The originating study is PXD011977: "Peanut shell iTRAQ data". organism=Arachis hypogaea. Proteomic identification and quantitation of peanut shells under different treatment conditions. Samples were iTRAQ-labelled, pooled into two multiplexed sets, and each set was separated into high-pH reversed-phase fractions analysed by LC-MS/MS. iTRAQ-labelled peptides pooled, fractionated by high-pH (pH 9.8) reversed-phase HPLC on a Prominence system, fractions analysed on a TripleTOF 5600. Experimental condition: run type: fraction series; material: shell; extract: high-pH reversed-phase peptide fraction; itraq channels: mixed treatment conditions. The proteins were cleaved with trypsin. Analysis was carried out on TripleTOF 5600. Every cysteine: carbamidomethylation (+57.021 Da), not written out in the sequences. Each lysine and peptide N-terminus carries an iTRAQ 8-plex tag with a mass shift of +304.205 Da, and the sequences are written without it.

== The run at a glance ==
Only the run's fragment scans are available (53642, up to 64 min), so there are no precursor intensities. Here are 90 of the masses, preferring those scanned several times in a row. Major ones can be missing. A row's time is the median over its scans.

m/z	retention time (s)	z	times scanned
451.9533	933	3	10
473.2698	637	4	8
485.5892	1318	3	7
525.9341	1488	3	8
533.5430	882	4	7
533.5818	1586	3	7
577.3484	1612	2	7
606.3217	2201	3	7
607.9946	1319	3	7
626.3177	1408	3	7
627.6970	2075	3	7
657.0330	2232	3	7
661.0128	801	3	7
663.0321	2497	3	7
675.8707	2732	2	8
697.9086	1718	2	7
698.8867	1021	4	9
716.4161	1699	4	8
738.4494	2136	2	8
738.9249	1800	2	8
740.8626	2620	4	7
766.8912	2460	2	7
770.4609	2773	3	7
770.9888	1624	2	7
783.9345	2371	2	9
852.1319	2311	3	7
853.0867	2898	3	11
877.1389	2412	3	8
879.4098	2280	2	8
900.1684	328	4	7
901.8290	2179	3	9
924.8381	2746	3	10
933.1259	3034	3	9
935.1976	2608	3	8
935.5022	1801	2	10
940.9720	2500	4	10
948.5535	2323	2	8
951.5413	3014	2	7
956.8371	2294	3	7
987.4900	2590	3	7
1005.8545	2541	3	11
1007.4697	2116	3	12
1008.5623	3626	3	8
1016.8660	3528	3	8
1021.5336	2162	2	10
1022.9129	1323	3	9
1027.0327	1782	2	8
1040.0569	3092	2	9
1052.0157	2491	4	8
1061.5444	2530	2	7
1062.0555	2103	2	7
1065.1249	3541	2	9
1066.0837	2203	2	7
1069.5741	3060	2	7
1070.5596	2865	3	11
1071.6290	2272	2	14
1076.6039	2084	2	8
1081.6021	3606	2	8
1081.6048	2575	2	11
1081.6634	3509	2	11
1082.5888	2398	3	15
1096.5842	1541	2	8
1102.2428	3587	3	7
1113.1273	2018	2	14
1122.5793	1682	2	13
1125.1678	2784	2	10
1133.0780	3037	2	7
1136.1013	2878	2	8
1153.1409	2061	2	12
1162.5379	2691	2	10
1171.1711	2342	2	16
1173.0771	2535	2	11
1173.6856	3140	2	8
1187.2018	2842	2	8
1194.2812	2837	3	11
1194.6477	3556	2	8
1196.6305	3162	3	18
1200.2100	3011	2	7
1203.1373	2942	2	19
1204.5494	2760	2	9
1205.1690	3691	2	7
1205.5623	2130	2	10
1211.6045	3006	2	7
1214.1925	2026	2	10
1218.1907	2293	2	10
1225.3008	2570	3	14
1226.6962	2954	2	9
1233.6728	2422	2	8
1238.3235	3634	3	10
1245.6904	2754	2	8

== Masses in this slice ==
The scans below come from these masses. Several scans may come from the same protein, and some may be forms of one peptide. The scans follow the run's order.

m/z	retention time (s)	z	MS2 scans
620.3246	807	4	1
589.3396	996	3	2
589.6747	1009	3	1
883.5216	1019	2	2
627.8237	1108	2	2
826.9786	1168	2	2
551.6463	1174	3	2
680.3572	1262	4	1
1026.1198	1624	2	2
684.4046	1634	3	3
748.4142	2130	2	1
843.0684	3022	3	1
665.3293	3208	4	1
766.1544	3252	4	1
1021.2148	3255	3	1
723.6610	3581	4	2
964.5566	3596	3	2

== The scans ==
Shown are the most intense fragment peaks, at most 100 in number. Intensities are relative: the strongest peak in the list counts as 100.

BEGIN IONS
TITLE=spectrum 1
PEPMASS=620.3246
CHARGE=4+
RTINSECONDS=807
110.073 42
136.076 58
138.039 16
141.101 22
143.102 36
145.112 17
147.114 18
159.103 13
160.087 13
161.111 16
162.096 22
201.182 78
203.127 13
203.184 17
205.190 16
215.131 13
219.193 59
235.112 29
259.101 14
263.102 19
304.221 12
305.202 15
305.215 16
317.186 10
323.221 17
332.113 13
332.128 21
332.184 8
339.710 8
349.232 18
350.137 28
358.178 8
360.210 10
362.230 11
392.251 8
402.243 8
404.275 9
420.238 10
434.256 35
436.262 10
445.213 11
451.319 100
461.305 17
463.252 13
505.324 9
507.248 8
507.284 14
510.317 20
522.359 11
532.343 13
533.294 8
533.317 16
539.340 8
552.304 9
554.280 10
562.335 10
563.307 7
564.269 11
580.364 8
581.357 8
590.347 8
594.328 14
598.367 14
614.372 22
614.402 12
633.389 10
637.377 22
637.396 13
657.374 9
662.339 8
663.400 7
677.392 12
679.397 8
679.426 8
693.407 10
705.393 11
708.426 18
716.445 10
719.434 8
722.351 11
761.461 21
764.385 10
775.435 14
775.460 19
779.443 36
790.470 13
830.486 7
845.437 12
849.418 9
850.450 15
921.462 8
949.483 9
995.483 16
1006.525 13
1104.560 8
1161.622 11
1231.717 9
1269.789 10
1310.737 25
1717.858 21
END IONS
Annotated peaks: immonium Y = 136.076, cleaved tag = 305.215, b1+ = 434.256, y1+ = 451.319, a2+ = 505.324, b2+ = 533.317, b5++ = 598.367, y2+ = 614.372, internal-TKE = 663.400, y3+ = 761.461, b9-H2O++ = 850.450, b6+ = 1310.737, b9+ = 1717.858
Proposed peptide: EVTKEDYN[+0.9840]EFYK - low; alternatively EVTKEDYNEFYK selected as M+1 - low
Either deamidation, or the instrument picked a heavier isotope.

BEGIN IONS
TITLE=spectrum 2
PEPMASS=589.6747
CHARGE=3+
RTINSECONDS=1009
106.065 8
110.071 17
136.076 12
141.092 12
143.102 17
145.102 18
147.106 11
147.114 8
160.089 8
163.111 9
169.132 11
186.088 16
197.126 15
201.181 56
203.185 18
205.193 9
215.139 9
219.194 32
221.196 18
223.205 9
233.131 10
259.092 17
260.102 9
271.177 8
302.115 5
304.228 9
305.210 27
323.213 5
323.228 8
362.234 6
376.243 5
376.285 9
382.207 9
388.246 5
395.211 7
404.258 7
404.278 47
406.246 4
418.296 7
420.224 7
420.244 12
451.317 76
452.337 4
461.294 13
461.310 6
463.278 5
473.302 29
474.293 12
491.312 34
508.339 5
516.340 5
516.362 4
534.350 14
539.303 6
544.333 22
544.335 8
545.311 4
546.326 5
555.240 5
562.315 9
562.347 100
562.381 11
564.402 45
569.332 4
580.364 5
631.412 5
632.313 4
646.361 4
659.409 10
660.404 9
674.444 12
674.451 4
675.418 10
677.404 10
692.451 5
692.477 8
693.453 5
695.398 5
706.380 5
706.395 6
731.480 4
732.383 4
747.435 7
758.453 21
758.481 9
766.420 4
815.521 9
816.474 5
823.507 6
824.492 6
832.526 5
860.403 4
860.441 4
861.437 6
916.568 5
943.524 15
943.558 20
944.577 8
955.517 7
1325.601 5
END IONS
Annotated peaks: cleaved tag = 305.210, a1+ = 376.285, internal-PVGQ = 382.207, b1+ = 404.278, y1+ = 451.317, b2-H2O+ = 473.302, b2+ = 491.312, a3+ = 534.350, b3-H2O+ = 544.335, b3+ = 562.347, y2+ = 564.402, b4+ = 659.409, y3-H2O+ = 674.451, y3+ = 692.451, y3+ iso1 = 693.453, b5+ = 758.481, y4+ = 823.507, b7+ = 943.558
Proposed peptide: VSAPVGQMQLK selected as M+1 - medium; alternatively VSAPVGQMQ[+0.9840]LK - very low
Either deamidation, or the instrument picked a heavier isotope.

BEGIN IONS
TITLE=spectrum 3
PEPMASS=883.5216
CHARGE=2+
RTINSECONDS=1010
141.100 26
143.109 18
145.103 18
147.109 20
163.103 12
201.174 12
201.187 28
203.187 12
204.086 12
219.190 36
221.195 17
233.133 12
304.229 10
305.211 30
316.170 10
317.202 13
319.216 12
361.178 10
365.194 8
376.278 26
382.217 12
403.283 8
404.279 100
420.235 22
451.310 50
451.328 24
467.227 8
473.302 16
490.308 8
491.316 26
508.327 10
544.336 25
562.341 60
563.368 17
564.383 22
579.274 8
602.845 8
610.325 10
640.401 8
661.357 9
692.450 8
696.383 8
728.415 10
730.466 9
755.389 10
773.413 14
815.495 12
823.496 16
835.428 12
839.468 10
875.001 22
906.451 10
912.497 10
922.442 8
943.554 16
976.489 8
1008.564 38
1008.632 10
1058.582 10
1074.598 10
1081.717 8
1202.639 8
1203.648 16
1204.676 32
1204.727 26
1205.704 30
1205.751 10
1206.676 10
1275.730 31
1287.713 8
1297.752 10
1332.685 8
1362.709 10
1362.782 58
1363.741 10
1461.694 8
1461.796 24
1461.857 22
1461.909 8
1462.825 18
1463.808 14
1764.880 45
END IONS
Annotated peaks: cleaved tag = 305.211, a1+ = 376.278, b1+ = 404.279, y1+ = 451.310, b2-H2O+ = 473.302, b2+ = 491.316, b3-H2O+ = 544.336, b3+ = 562.341, y8++ = 602.845, y3+ = 692.450, b6+ = 815.495, y4+ = 823.496, precursor-NH3++ = 875.001, b7+ = 943.554, y6+ = 1008.564, b8+ = 1074.598, b9+ = 1202.639, y8+ = 1204.676, y9+ = 1275.730, y10+ = 1362.782
Proposed peptide: VSAPVGQMQLK - high

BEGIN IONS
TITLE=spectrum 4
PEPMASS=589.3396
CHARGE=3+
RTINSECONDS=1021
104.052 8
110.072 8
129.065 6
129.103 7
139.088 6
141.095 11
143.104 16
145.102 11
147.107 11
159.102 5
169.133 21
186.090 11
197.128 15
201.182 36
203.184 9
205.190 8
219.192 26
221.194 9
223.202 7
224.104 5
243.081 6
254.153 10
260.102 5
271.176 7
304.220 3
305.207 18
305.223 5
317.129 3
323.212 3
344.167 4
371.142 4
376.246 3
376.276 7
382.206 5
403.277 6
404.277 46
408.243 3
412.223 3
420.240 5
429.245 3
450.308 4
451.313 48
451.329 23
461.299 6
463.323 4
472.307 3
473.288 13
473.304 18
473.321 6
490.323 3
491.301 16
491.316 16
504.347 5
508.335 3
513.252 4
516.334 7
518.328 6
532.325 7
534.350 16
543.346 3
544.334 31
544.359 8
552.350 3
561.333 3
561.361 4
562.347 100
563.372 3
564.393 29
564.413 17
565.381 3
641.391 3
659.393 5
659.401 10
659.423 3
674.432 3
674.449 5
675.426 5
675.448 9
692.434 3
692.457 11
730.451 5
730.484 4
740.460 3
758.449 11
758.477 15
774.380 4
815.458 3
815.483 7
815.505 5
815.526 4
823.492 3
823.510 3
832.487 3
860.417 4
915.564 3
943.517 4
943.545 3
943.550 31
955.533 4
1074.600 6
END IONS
The same neutral mass as scan 3, in a different charge state and at about the same time. The peaks in common include that scan's b2+, b3+, b6+, b7+, b8+, y1+, y3+ and y4+.
Annotated peaks: immonium M = 104.052, internal-PV-CO = 169.133, internal-PV = 197.128, internal-PVGQ = 382.206, b1+ = 404.277, y1+ = 451.313, a2+ = 463.323, b2-H2O+ = 473.304, b2+ = 491.316, a3+ = 534.350, b3-H2O+ = 544.334, b3+ = 562.347, y2+ = 564.393, b4-H2O+ = 641.391, b4+ = 659.401, y3-H2O+ = 674.449, y3-NH3+ = 675.426, y3+ = 692.457, b5-H2O+ = 740.460, b5+ = 758.477, b6+ = 815.483, y4+ = 823.510, b7+ = 943.550, b8+ = 1074.600
Proposed peptide: VSAPVGQMQLK - high

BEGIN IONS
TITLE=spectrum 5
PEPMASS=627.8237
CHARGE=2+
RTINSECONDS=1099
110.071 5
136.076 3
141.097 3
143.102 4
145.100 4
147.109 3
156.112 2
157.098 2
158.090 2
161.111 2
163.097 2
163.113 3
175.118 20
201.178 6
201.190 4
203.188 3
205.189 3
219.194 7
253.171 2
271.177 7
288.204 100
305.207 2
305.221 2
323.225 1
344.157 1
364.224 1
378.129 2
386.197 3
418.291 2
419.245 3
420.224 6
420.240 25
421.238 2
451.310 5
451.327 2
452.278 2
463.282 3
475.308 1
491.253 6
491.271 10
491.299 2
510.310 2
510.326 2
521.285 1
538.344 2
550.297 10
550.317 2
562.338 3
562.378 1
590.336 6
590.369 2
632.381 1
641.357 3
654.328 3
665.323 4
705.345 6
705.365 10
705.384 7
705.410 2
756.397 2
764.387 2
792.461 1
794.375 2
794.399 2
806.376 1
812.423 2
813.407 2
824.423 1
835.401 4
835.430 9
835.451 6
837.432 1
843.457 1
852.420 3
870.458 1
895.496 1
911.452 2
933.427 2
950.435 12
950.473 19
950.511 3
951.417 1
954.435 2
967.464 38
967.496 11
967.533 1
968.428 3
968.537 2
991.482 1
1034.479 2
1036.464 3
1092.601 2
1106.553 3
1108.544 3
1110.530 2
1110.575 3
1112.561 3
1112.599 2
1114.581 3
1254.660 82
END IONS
Annotated peaks: y1-NH3+ = 158.090, y1+ = 175.118, y2-NH3+ = 271.177, y2+ = 288.204, internal-DFD = 378.129, y3-NH3+ = 386.197, b1+ = 420.240, a2+ = 463.282, b2+ = 491.271, y4+ = 550.297, b3+ = 590.336, y5+ = 665.323, b4+ = 705.365, y6+ = 764.387, y7+ = 835.430, b6+ = 967.464, precursor+ = 1254.660
Proposed peptide: DAVDFDIR - high

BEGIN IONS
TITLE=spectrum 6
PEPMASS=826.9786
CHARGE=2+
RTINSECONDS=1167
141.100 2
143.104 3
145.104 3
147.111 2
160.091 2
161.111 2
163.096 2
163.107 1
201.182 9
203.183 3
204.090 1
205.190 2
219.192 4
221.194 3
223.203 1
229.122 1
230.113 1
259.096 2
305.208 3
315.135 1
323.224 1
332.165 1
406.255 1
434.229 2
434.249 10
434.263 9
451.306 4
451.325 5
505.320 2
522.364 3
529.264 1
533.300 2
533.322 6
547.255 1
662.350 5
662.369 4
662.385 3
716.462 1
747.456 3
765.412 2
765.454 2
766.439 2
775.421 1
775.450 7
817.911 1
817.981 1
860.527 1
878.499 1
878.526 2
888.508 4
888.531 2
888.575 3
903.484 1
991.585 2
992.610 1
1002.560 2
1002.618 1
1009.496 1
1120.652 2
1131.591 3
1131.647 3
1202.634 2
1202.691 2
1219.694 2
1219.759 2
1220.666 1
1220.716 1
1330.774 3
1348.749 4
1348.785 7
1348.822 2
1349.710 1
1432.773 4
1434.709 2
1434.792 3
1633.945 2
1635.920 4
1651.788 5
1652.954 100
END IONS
Annotated peaks: a1+ = 406.255, b1+ = 434.249, y1+ = 451.325, a2+ = 505.320, y2+ = 522.364, b2+ = 533.322, b3+ = 662.369, a4+ = 747.456, y4+ = 765.454, b4+ = 775.450, precursor-H2O++ = 817.981, y5-H2O+ = 860.527, y5+ = 878.526, b5+ = 888.531, b6+ = 1002.560, y7+ = 1120.652, b8+ = 1202.634, y8-NH3+ = 1202.691
Proposed peptide: EVELLNEAK - high

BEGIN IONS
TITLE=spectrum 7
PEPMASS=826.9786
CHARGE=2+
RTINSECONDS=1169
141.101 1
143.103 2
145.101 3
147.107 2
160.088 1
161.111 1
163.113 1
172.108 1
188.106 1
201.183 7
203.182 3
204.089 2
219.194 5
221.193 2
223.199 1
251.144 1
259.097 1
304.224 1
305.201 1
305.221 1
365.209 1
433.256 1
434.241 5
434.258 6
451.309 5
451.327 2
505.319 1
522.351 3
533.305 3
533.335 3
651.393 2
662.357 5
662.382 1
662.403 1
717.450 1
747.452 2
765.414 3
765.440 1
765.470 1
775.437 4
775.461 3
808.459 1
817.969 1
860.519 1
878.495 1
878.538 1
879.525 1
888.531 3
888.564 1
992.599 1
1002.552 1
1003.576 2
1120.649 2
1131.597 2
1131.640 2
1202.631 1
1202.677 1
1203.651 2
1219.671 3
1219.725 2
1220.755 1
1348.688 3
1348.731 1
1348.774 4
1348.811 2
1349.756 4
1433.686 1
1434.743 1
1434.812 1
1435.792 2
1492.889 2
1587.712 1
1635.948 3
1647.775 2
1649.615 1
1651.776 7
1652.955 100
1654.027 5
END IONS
Same precursor as scan 6 and at about the same time. The peaks in common include that scan's b3+, b4+, b5+, y1+, y2+, y4+, y5+ and y7+.
Annotated peaks: b1+ = 434.258, y1+ = 451.327, a2+ = 505.319, y2+ = 522.351, y3+ = 651.393, b3+ = 662.357, y4+ = 765.440, b4+ = 775.461, precursor-H2O++ = 817.969, y5-H2O+ = 860.519, y5+ = 878.538, b5+ = 888.531, y7+ = 1120.649, b7+ = 1131.640, b8+ = 1202.677, y8+ = 1219.725
Proposed peptide: EVELLNEAK - fairly high

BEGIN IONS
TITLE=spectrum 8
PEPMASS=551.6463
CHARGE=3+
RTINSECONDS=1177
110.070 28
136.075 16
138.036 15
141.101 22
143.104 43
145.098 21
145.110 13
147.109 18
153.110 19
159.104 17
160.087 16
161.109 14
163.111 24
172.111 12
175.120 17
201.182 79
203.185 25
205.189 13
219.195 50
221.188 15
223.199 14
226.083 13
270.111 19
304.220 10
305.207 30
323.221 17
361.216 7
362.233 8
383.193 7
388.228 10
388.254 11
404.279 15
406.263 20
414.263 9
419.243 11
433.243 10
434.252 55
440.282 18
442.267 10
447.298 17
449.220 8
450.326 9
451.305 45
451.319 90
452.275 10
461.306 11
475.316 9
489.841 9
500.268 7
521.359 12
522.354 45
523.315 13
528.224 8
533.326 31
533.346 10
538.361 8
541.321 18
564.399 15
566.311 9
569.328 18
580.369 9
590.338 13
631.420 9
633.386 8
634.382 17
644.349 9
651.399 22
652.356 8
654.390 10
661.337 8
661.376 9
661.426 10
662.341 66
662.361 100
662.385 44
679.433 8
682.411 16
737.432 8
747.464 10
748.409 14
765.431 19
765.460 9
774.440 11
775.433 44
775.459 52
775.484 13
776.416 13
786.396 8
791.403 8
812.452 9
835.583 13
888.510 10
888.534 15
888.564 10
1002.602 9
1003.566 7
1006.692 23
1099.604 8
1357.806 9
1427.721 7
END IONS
The same neutral mass as scan 6, in a different charge state and at about the same time. Shared peaks include that scan's b1+, b2+, b3+, b4+, b5+, y1+ and y2+.
Annotated peaks: a1+ = 406.263, b1+ = 434.252, y1+ = 451.319, y2+ = 522.354, b2+ = 533.326, y3-H2O+ = 633.386, a3+ = 634.382, b3-H2O+ = 644.349, y3+ = 651.399, b3+ = 662.361, y4-NH3+ = 748.409, y4+ = 765.431, b4+ = 775.459, b5+ = 888.534
Proposed peptide: EVELLNEAK - high

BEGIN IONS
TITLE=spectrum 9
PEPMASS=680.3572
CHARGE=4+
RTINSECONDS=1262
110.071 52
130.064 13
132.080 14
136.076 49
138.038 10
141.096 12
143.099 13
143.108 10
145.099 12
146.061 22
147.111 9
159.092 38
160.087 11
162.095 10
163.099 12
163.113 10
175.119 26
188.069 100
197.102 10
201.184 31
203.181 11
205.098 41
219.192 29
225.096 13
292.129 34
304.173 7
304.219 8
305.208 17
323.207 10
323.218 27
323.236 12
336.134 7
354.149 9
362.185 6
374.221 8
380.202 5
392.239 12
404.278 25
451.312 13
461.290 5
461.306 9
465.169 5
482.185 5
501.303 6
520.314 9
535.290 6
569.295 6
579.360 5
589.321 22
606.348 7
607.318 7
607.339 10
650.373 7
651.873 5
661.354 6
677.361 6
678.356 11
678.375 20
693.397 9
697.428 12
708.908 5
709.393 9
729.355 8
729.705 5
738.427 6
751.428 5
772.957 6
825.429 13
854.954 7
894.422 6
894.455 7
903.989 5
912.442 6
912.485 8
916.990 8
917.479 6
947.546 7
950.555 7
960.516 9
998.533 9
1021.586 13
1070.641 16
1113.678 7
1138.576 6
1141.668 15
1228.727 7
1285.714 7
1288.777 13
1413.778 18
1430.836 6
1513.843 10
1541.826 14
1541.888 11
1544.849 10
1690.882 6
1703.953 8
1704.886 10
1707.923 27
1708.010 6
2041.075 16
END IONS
Annotated peaks: immonium H = 110.071, immonium Y = 136.076, y1+ = 175.119, cleaved tag = 305.208, b1+ = 392.239, y4+ = 501.303, b3-H2O+ = 589.321, b3+ = 607.339, a4+ = 650.373, b4-NH3+ = 661.354, b4+ = 678.375, y6+ = 697.428, y12++ = 708.908, y13++ = 772.957, b5+ = 825.429, b6-H2O+ = 894.455, y15++ = 903.989, b6+ = 912.485, y8-NH3+ = 950.555, y9-NH3+ = 1021.586, y11+ = 1288.777, y13+ = 1544.849, y14-NH3+ = 1690.882, y14+ = 1707.923, y17+ = 2041.075
Proposed peptide: SQSAFSVYQQHLANRPVNVLR - high

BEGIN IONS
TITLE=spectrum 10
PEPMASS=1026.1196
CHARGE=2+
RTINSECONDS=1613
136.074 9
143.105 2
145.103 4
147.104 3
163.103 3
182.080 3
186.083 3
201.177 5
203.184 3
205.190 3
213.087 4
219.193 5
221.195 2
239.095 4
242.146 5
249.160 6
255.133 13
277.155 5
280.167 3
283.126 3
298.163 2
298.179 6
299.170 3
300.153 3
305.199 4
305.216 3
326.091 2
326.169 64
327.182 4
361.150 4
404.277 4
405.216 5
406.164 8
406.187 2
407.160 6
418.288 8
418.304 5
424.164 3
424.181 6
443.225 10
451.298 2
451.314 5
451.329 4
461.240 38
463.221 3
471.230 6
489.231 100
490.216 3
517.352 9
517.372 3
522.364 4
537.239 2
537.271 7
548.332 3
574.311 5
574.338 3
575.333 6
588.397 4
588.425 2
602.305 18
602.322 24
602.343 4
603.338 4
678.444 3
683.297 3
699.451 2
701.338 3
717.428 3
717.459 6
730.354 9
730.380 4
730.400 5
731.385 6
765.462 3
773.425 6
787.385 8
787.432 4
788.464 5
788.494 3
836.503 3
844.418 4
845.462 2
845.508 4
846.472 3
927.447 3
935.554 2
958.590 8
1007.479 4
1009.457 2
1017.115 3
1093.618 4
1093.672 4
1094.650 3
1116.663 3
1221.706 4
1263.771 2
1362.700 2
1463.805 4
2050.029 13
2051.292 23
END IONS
Annotated peaks: cleaved tag = 305.216, b1+ = 418.304, y1+ = 451.314, b2+ = 517.372, y2+ = 522.364, b3+ = 588.397, y4+ = 678.444, b4-H2O+ = 699.451, b4+ = 717.459, y5+ = 765.462, b5+ = 788.494, y6+ = 836.503, b6+ = 845.508, b7+ = 958.590, precursor-H2O++ = 1017.115, y9+ = 1093.672, b9+ = 1116.663, y11+ = 1263.771
Proposed peptide: LVAEAGIGTVASGVAK - fairly high

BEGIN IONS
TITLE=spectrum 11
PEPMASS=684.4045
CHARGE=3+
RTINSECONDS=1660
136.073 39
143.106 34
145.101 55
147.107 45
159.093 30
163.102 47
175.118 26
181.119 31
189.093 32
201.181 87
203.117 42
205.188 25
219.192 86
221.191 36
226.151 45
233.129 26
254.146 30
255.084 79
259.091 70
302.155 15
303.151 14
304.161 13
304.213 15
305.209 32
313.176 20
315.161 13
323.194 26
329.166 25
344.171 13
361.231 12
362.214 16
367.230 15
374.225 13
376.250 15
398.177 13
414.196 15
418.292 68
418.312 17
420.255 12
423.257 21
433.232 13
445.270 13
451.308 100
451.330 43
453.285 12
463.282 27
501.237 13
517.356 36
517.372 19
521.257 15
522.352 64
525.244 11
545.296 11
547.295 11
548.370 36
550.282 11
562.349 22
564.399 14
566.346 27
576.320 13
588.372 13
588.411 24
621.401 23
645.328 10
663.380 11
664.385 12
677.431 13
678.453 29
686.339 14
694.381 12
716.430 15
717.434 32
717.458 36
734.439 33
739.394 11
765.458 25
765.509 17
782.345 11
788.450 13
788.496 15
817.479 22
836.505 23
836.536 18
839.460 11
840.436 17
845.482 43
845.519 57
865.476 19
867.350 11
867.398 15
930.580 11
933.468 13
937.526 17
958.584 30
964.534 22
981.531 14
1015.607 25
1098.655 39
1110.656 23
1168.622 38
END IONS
The same neutral mass as scan 10, at another charge. Shared peaks include scan 10's b2+, b3+, b5+, b6+, b7+, y2+, y4+ and y6+.
Annotated peaks: b1+ = 418.292, b2+ = 517.372, y2+ = 522.352, b3+ = 588.411, y4+ = 678.453, b4+ = 717.434, b5+ = 788.496, y15++ = 817.479, y6+ = 836.505, b6+ = 845.519, b7+ = 958.584, b8+ = 1015.607, b9-H2O+ = 1098.655
Proposed peptide: LVAEAGIGTVASGVAK - high

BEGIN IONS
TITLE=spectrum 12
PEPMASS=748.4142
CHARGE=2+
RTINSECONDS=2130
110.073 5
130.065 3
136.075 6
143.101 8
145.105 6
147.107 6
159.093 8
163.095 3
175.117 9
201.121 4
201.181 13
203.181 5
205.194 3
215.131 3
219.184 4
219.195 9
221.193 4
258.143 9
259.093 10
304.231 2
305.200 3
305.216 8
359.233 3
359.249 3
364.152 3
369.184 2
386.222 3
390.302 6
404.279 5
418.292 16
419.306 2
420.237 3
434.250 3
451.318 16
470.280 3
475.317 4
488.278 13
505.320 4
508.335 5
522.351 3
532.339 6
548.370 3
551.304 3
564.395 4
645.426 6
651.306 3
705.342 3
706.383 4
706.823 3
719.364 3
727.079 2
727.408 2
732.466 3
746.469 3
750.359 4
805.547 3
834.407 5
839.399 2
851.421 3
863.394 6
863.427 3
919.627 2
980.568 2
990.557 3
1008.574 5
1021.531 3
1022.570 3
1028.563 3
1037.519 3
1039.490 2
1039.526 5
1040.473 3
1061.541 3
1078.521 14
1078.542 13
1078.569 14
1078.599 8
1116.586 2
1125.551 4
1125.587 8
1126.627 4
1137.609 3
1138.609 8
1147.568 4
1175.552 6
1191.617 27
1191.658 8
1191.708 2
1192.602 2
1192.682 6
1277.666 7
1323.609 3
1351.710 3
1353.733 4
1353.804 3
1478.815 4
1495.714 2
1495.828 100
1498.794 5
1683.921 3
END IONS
Annotated peaks: y1+ = 175.117, y3+ = 359.233, a1+ = 390.302, b1+ = 418.292, y4-H2O+ = 470.280, b2+ = 475.317, y4+ = 488.278, b3+ = 532.339, b4+ = 645.426, b5+ = 746.469, y7-NH3+ = 834.407, y7+ = 851.421, a7+ = 980.568, b7-H2O+ = 990.557, b7+ = 1008.574, y9+ = 1021.531, y10-NH3+ = 1061.541, y10+ = 1078.542, b8+ = 1137.609, precursor+ = 1495.828
Proposed peptide: IGGLTFDELAR - high

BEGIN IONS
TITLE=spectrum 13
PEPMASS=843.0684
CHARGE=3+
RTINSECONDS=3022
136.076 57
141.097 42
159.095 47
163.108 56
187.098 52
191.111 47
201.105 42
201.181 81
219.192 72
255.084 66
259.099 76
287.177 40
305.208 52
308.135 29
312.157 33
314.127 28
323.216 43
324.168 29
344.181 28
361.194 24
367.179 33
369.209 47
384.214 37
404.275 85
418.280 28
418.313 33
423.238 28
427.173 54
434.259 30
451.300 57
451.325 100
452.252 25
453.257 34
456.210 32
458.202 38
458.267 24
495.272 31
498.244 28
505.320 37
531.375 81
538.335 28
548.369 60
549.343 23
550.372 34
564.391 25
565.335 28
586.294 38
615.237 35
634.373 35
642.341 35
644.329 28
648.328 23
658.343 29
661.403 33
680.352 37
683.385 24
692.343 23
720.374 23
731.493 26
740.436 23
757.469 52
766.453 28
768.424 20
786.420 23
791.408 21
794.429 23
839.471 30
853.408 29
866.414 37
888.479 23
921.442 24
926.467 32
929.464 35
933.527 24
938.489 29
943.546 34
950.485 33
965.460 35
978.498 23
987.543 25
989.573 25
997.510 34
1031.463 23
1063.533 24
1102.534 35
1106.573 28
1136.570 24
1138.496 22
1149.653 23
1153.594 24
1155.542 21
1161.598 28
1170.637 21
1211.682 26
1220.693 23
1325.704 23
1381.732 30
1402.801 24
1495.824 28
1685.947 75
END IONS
Annotated peaks: y1+ = 451.325, b5+ = 853.408, y5-NH3+ = 978.498, y7-NH3+ = 1136.570, y7+ = 1153.594
Proposed peptide: GTCETGTNFTASNCNRK selected as M+1 - very low; alternatively GTCETGTN[+0.9840]FTASNCNRK - very low
Either deamidation, or the instrument picked a heavier isotope.

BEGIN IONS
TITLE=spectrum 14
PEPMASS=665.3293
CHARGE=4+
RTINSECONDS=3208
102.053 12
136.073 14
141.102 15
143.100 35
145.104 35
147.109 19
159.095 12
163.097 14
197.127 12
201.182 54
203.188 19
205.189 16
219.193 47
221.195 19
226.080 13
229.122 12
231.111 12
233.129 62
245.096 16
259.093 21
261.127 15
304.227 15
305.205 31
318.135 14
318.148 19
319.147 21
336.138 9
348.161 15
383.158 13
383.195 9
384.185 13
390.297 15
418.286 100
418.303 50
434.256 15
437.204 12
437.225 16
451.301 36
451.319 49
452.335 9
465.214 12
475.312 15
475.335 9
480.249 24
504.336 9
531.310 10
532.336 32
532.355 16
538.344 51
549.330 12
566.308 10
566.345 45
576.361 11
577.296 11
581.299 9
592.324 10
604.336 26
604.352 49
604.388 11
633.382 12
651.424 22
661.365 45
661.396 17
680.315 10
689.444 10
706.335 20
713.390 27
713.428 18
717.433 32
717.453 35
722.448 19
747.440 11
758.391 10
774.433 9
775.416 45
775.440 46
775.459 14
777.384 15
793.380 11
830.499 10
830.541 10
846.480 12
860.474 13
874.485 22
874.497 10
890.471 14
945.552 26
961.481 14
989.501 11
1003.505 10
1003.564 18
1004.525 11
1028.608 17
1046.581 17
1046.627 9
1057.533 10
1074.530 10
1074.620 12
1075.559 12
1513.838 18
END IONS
Annotated peaks: immonium Y = 136.073, a1+ = 390.297, b1+ = 418.303, y1+ = 451.319, a2+ = 504.336, b2+ = 532.336, y2+ = 566.345, a3+ = 633.382, b4-NH3+ = 758.391, b4+ = 775.416, y4+ = 860.474, b5+ = 874.497, b7-NH3+ = 1057.533
Proposed peptide: INENVEAPYGFMEFFDK - fairly high

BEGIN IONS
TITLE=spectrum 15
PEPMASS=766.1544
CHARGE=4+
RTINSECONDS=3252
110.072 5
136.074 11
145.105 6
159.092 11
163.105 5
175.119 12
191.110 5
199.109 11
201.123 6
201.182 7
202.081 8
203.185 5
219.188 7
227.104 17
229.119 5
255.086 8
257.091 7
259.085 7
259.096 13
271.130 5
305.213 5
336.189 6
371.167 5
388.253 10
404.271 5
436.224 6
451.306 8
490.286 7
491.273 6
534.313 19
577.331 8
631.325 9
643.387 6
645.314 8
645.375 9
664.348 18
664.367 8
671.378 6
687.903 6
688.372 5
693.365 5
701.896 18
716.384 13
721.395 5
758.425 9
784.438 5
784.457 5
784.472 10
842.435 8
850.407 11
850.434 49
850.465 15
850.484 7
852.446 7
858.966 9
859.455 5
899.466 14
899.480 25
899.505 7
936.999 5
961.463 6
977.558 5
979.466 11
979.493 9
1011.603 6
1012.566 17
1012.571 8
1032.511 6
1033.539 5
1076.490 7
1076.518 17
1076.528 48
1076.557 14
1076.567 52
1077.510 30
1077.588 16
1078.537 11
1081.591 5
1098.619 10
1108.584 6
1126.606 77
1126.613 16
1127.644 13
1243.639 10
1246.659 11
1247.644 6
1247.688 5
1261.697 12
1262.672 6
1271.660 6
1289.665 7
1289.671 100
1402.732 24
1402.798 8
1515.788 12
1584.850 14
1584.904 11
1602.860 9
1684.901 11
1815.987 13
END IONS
Annotated peaks: immonium H = 110.072, immonium Y = 136.074, immonium W = 159.092, y1+ = 175.119, internal-PE-CO = 199.109, internal-LS = 201.123, internal-SN = 202.081, internal-PE = 227.104, internal-LD = 229.119, cleaved tag = 305.213, b3++ = 336.189, b2+ = 534.313, y5+ = 577.331, a3+ = 643.387, y12-H2O++ = 664.348, y6+ = 664.367, b3+ = 671.378, b9-NH3++ = 693.365, b9++ = 701.896, b10++ = 758.425, b4+ = 784.457, y7+ = 850.434, b12-NH3++ = 850.465, b12++ = 858.966, b5+ = 899.480, b13-H2O++ = 899.505, b14++ = 936.999, y8-H2O+ = 961.463, y8+ = 979.493, b6+ = 1012.571, y9+ = 1076.528, a7+ = 1098.619, b7-H2O+ = 1108.584, b7+ = 1126.613, y11+ = 1246.659, b8-H2O+ = 1271.660, b8+ = 1289.671, b11-H2O+ = 1584.850, b11+ = 1602.860, b13+ = 1815.987
Proposed peptide: TQHLDLNYLLSNVGLPEWSSTTIR - high

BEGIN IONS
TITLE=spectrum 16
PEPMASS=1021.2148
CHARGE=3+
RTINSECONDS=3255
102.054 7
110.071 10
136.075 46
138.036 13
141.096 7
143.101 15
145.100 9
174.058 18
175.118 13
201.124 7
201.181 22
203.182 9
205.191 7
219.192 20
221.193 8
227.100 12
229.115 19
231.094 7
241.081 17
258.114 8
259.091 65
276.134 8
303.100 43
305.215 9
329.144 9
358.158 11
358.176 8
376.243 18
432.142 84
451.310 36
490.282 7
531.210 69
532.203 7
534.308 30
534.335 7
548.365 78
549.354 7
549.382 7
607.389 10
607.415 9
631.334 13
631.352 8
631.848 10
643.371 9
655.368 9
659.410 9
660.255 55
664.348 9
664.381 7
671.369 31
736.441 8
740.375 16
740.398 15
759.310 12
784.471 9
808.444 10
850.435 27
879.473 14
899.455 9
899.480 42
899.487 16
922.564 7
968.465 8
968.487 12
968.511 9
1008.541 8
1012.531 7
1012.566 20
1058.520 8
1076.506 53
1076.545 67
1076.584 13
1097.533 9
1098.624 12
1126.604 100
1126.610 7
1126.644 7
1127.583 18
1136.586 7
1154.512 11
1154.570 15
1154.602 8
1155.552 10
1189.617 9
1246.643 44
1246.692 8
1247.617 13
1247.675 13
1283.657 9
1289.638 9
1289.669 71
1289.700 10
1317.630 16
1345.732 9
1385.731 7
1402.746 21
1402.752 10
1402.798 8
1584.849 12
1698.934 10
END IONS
The same neutral mass as scan 15, at another charge and at about the same time. The peaks in common include that scan's b5+, b6+, b7+, b8+, y1+, y7+, y9+ and y11+.
Annotated peaks: immonium E = 102.054, immonium H = 110.071, immonium Y = 136.075, y1+ = 175.118, b2+ = 534.308, a3+ = 643.371, y12-H2O++ = 664.348, b3+ = 671.369, b4+ = 784.471, y7+ = 850.435, b5+ = 899.487, y17++ = 968.511, b6+ = 1012.566, y9-H2O+ = 1058.520, y9+ = 1076.545, b7+ = 1126.610, y10+ = 1189.617, y11+ = 1246.643, b8+ = 1289.669, y12+ = 1345.732, b9-NH3+ = 1385.731, b9+ = 1402.752, b11-H2O+ = 1584.849, b12-H2O+ = 1698.934
Proposed peptide: TQHLDLNYLLSNVGLPEWSSTTIR - high

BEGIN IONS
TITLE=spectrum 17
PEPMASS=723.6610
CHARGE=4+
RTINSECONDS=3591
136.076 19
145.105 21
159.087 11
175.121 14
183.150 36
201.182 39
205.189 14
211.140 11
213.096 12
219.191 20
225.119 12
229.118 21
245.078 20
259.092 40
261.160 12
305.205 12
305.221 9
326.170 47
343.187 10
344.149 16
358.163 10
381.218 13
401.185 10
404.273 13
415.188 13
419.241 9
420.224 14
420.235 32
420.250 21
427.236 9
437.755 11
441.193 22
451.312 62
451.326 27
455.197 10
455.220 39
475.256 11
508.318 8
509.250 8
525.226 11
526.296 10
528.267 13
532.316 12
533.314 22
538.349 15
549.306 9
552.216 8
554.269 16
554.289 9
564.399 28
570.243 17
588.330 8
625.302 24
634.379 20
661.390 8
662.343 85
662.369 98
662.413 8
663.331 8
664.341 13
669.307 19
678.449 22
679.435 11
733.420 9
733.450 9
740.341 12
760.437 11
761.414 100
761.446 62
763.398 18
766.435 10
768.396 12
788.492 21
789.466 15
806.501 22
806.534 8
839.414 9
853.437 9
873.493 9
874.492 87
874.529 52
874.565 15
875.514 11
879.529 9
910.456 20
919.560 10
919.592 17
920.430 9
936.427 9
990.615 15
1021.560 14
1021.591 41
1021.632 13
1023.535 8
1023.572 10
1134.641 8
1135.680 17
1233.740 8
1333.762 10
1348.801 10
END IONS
Annotated peaks: internal-DPI = 326.170, internal-IDE = 358.163, b1+ = 420.235, y1+ = 451.312, internal-FLVD = 475.256, b2+ = 533.314, y2+ = 564.399, a3+ = 634.379, b3+ = 662.369, y3+ = 678.449, b4+ = 761.446, y4-H2O+ = 788.492, y4-NH3+ = 789.466, y4+ = 806.501, b5+ = 874.529, y5+ = 919.592, y6+ = 990.615, b6+ = 1021.591, b8+ = 1233.740, y9+ = 1333.762
Proposed peptide: DLEVLFLVDPIDEVAIQNLK - high

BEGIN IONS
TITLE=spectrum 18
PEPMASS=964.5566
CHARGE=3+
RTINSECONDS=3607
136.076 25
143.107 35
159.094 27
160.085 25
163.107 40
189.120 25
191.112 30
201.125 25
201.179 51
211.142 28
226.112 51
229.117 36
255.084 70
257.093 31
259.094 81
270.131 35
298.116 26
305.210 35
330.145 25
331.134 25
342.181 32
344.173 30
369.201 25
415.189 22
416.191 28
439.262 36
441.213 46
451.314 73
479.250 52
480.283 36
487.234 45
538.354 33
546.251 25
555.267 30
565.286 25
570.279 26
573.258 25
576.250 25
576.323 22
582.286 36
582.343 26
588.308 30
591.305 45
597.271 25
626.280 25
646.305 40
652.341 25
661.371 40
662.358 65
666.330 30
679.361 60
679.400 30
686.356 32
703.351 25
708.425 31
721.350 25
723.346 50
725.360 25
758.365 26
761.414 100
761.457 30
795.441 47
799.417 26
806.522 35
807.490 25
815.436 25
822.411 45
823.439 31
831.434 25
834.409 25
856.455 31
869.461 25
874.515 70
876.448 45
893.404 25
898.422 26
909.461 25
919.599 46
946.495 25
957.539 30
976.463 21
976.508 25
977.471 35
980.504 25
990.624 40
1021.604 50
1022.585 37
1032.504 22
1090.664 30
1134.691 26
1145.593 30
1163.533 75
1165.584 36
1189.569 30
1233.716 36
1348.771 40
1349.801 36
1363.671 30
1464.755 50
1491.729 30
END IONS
The same neutral mass as scan 17, at another charge and at about the same time. The peaks in common include scan 17's b3+, b5+, b6+, b8+, y1+, y5+ and y6+.
Annotated peaks: cleaved tag = 305.210, y1+ = 451.314, b3+ = 662.358, b5+ = 874.515, y5+ = 919.599, y6+ = 990.624, b6+ = 1021.604, b7+ = 1134.691, b8+ = 1233.716, b9+ = 1348.771
Proposed peptide: DLEVLFLVDPIDEVAIQNLK - fairly high

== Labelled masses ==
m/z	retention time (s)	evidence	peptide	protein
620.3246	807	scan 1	EVTKEDYN[+0.9840]EFYK (uncertain)	Uncharacterized protein (A0A445C2U4)
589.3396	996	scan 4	VSAPVGQMQLK	glutamate synthase (ferredoxin) (A0A445CLY7)
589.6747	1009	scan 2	VSAPVGQMQLK selected as M+1 (uncertain)	glutamate synthase (ferredoxin) (A0A445CLY7)
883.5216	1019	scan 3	VSAPVGQMQLK	glutamate synthase (ferredoxin) (A0A445CLY7)
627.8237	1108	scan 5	DAVDFDIR	Uncharacterized protein (A0A445C2U4)
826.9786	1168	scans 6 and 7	EVELLNEAK	glutamate synthase (ferredoxin) (A0A445CLY7)
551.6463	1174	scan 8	EVELLNEAK	glutamate synthase (ferredoxin) (A0A445CLY7)
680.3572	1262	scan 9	SQSAFSVYQQHLANRPVNVLR	glutamate synthase (ferredoxin) (A0A445CLY7)
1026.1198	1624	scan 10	LVAEAGIGTVASGVAK	glutamate synthase (ferredoxin) (A0A445CLY7)
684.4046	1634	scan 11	LVAEAGIGTVASGVAK	glutamate synthase (ferredoxin) (A0A445CLY7)
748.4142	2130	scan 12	IGGLTFDELAR	glutamate synthase (ferredoxin) (A0A445CLY7)
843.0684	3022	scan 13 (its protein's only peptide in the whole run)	GTCETGTNFTASNCNRK selected as M+1 (only a guess)	Subtilisin-like protease SBT1.7 (A0A445ETI5), if the peptide is right (rests on one peptide)
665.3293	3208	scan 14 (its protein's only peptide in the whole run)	INENVEAPYGFMEFFDK	Bet v I/Major latex protein domain-containing protein (A0A445C4W0) (rests on one peptide)
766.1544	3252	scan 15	TQHLDLNYLLSNVGLPEWSSTTIR	glutamate synthase (ferredoxin) (A0A445CLY7)
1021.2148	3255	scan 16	TQHLDLNYLLSNVGLPEWSSTTIR	glutamate synthase (ferredoxin) (A0A445CLY7)
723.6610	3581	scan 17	DLEVLFLVDPIDEVAIQNLK	Uncharacterized protein (A0A445C2U4)
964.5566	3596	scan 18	DLEVLFLVDPIDEVAIQNLK	Uncharacterized protein (A0A445C2U4)

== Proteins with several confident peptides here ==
- Scans 1, 5, 17 and 18: 3 peptides of Uncharacterized protein (Ahy_A07g031073, A0A445C2U4). These scans cover residues 140-147, 356-367 and 572-591 of its 789 residues.
- Scans 2, 3, 4, 6, 7, 8, 9, 10, 11, 12, 15 and 16: 6 peptides of glutamate synthase (ferredoxin) (Ahy_A06g026891, A0A445CLY7). These scans cover residues 190-198, 866-876, 927-947, 1138-1153, 1316-1339 and 1555-1565 of its 1627 residues.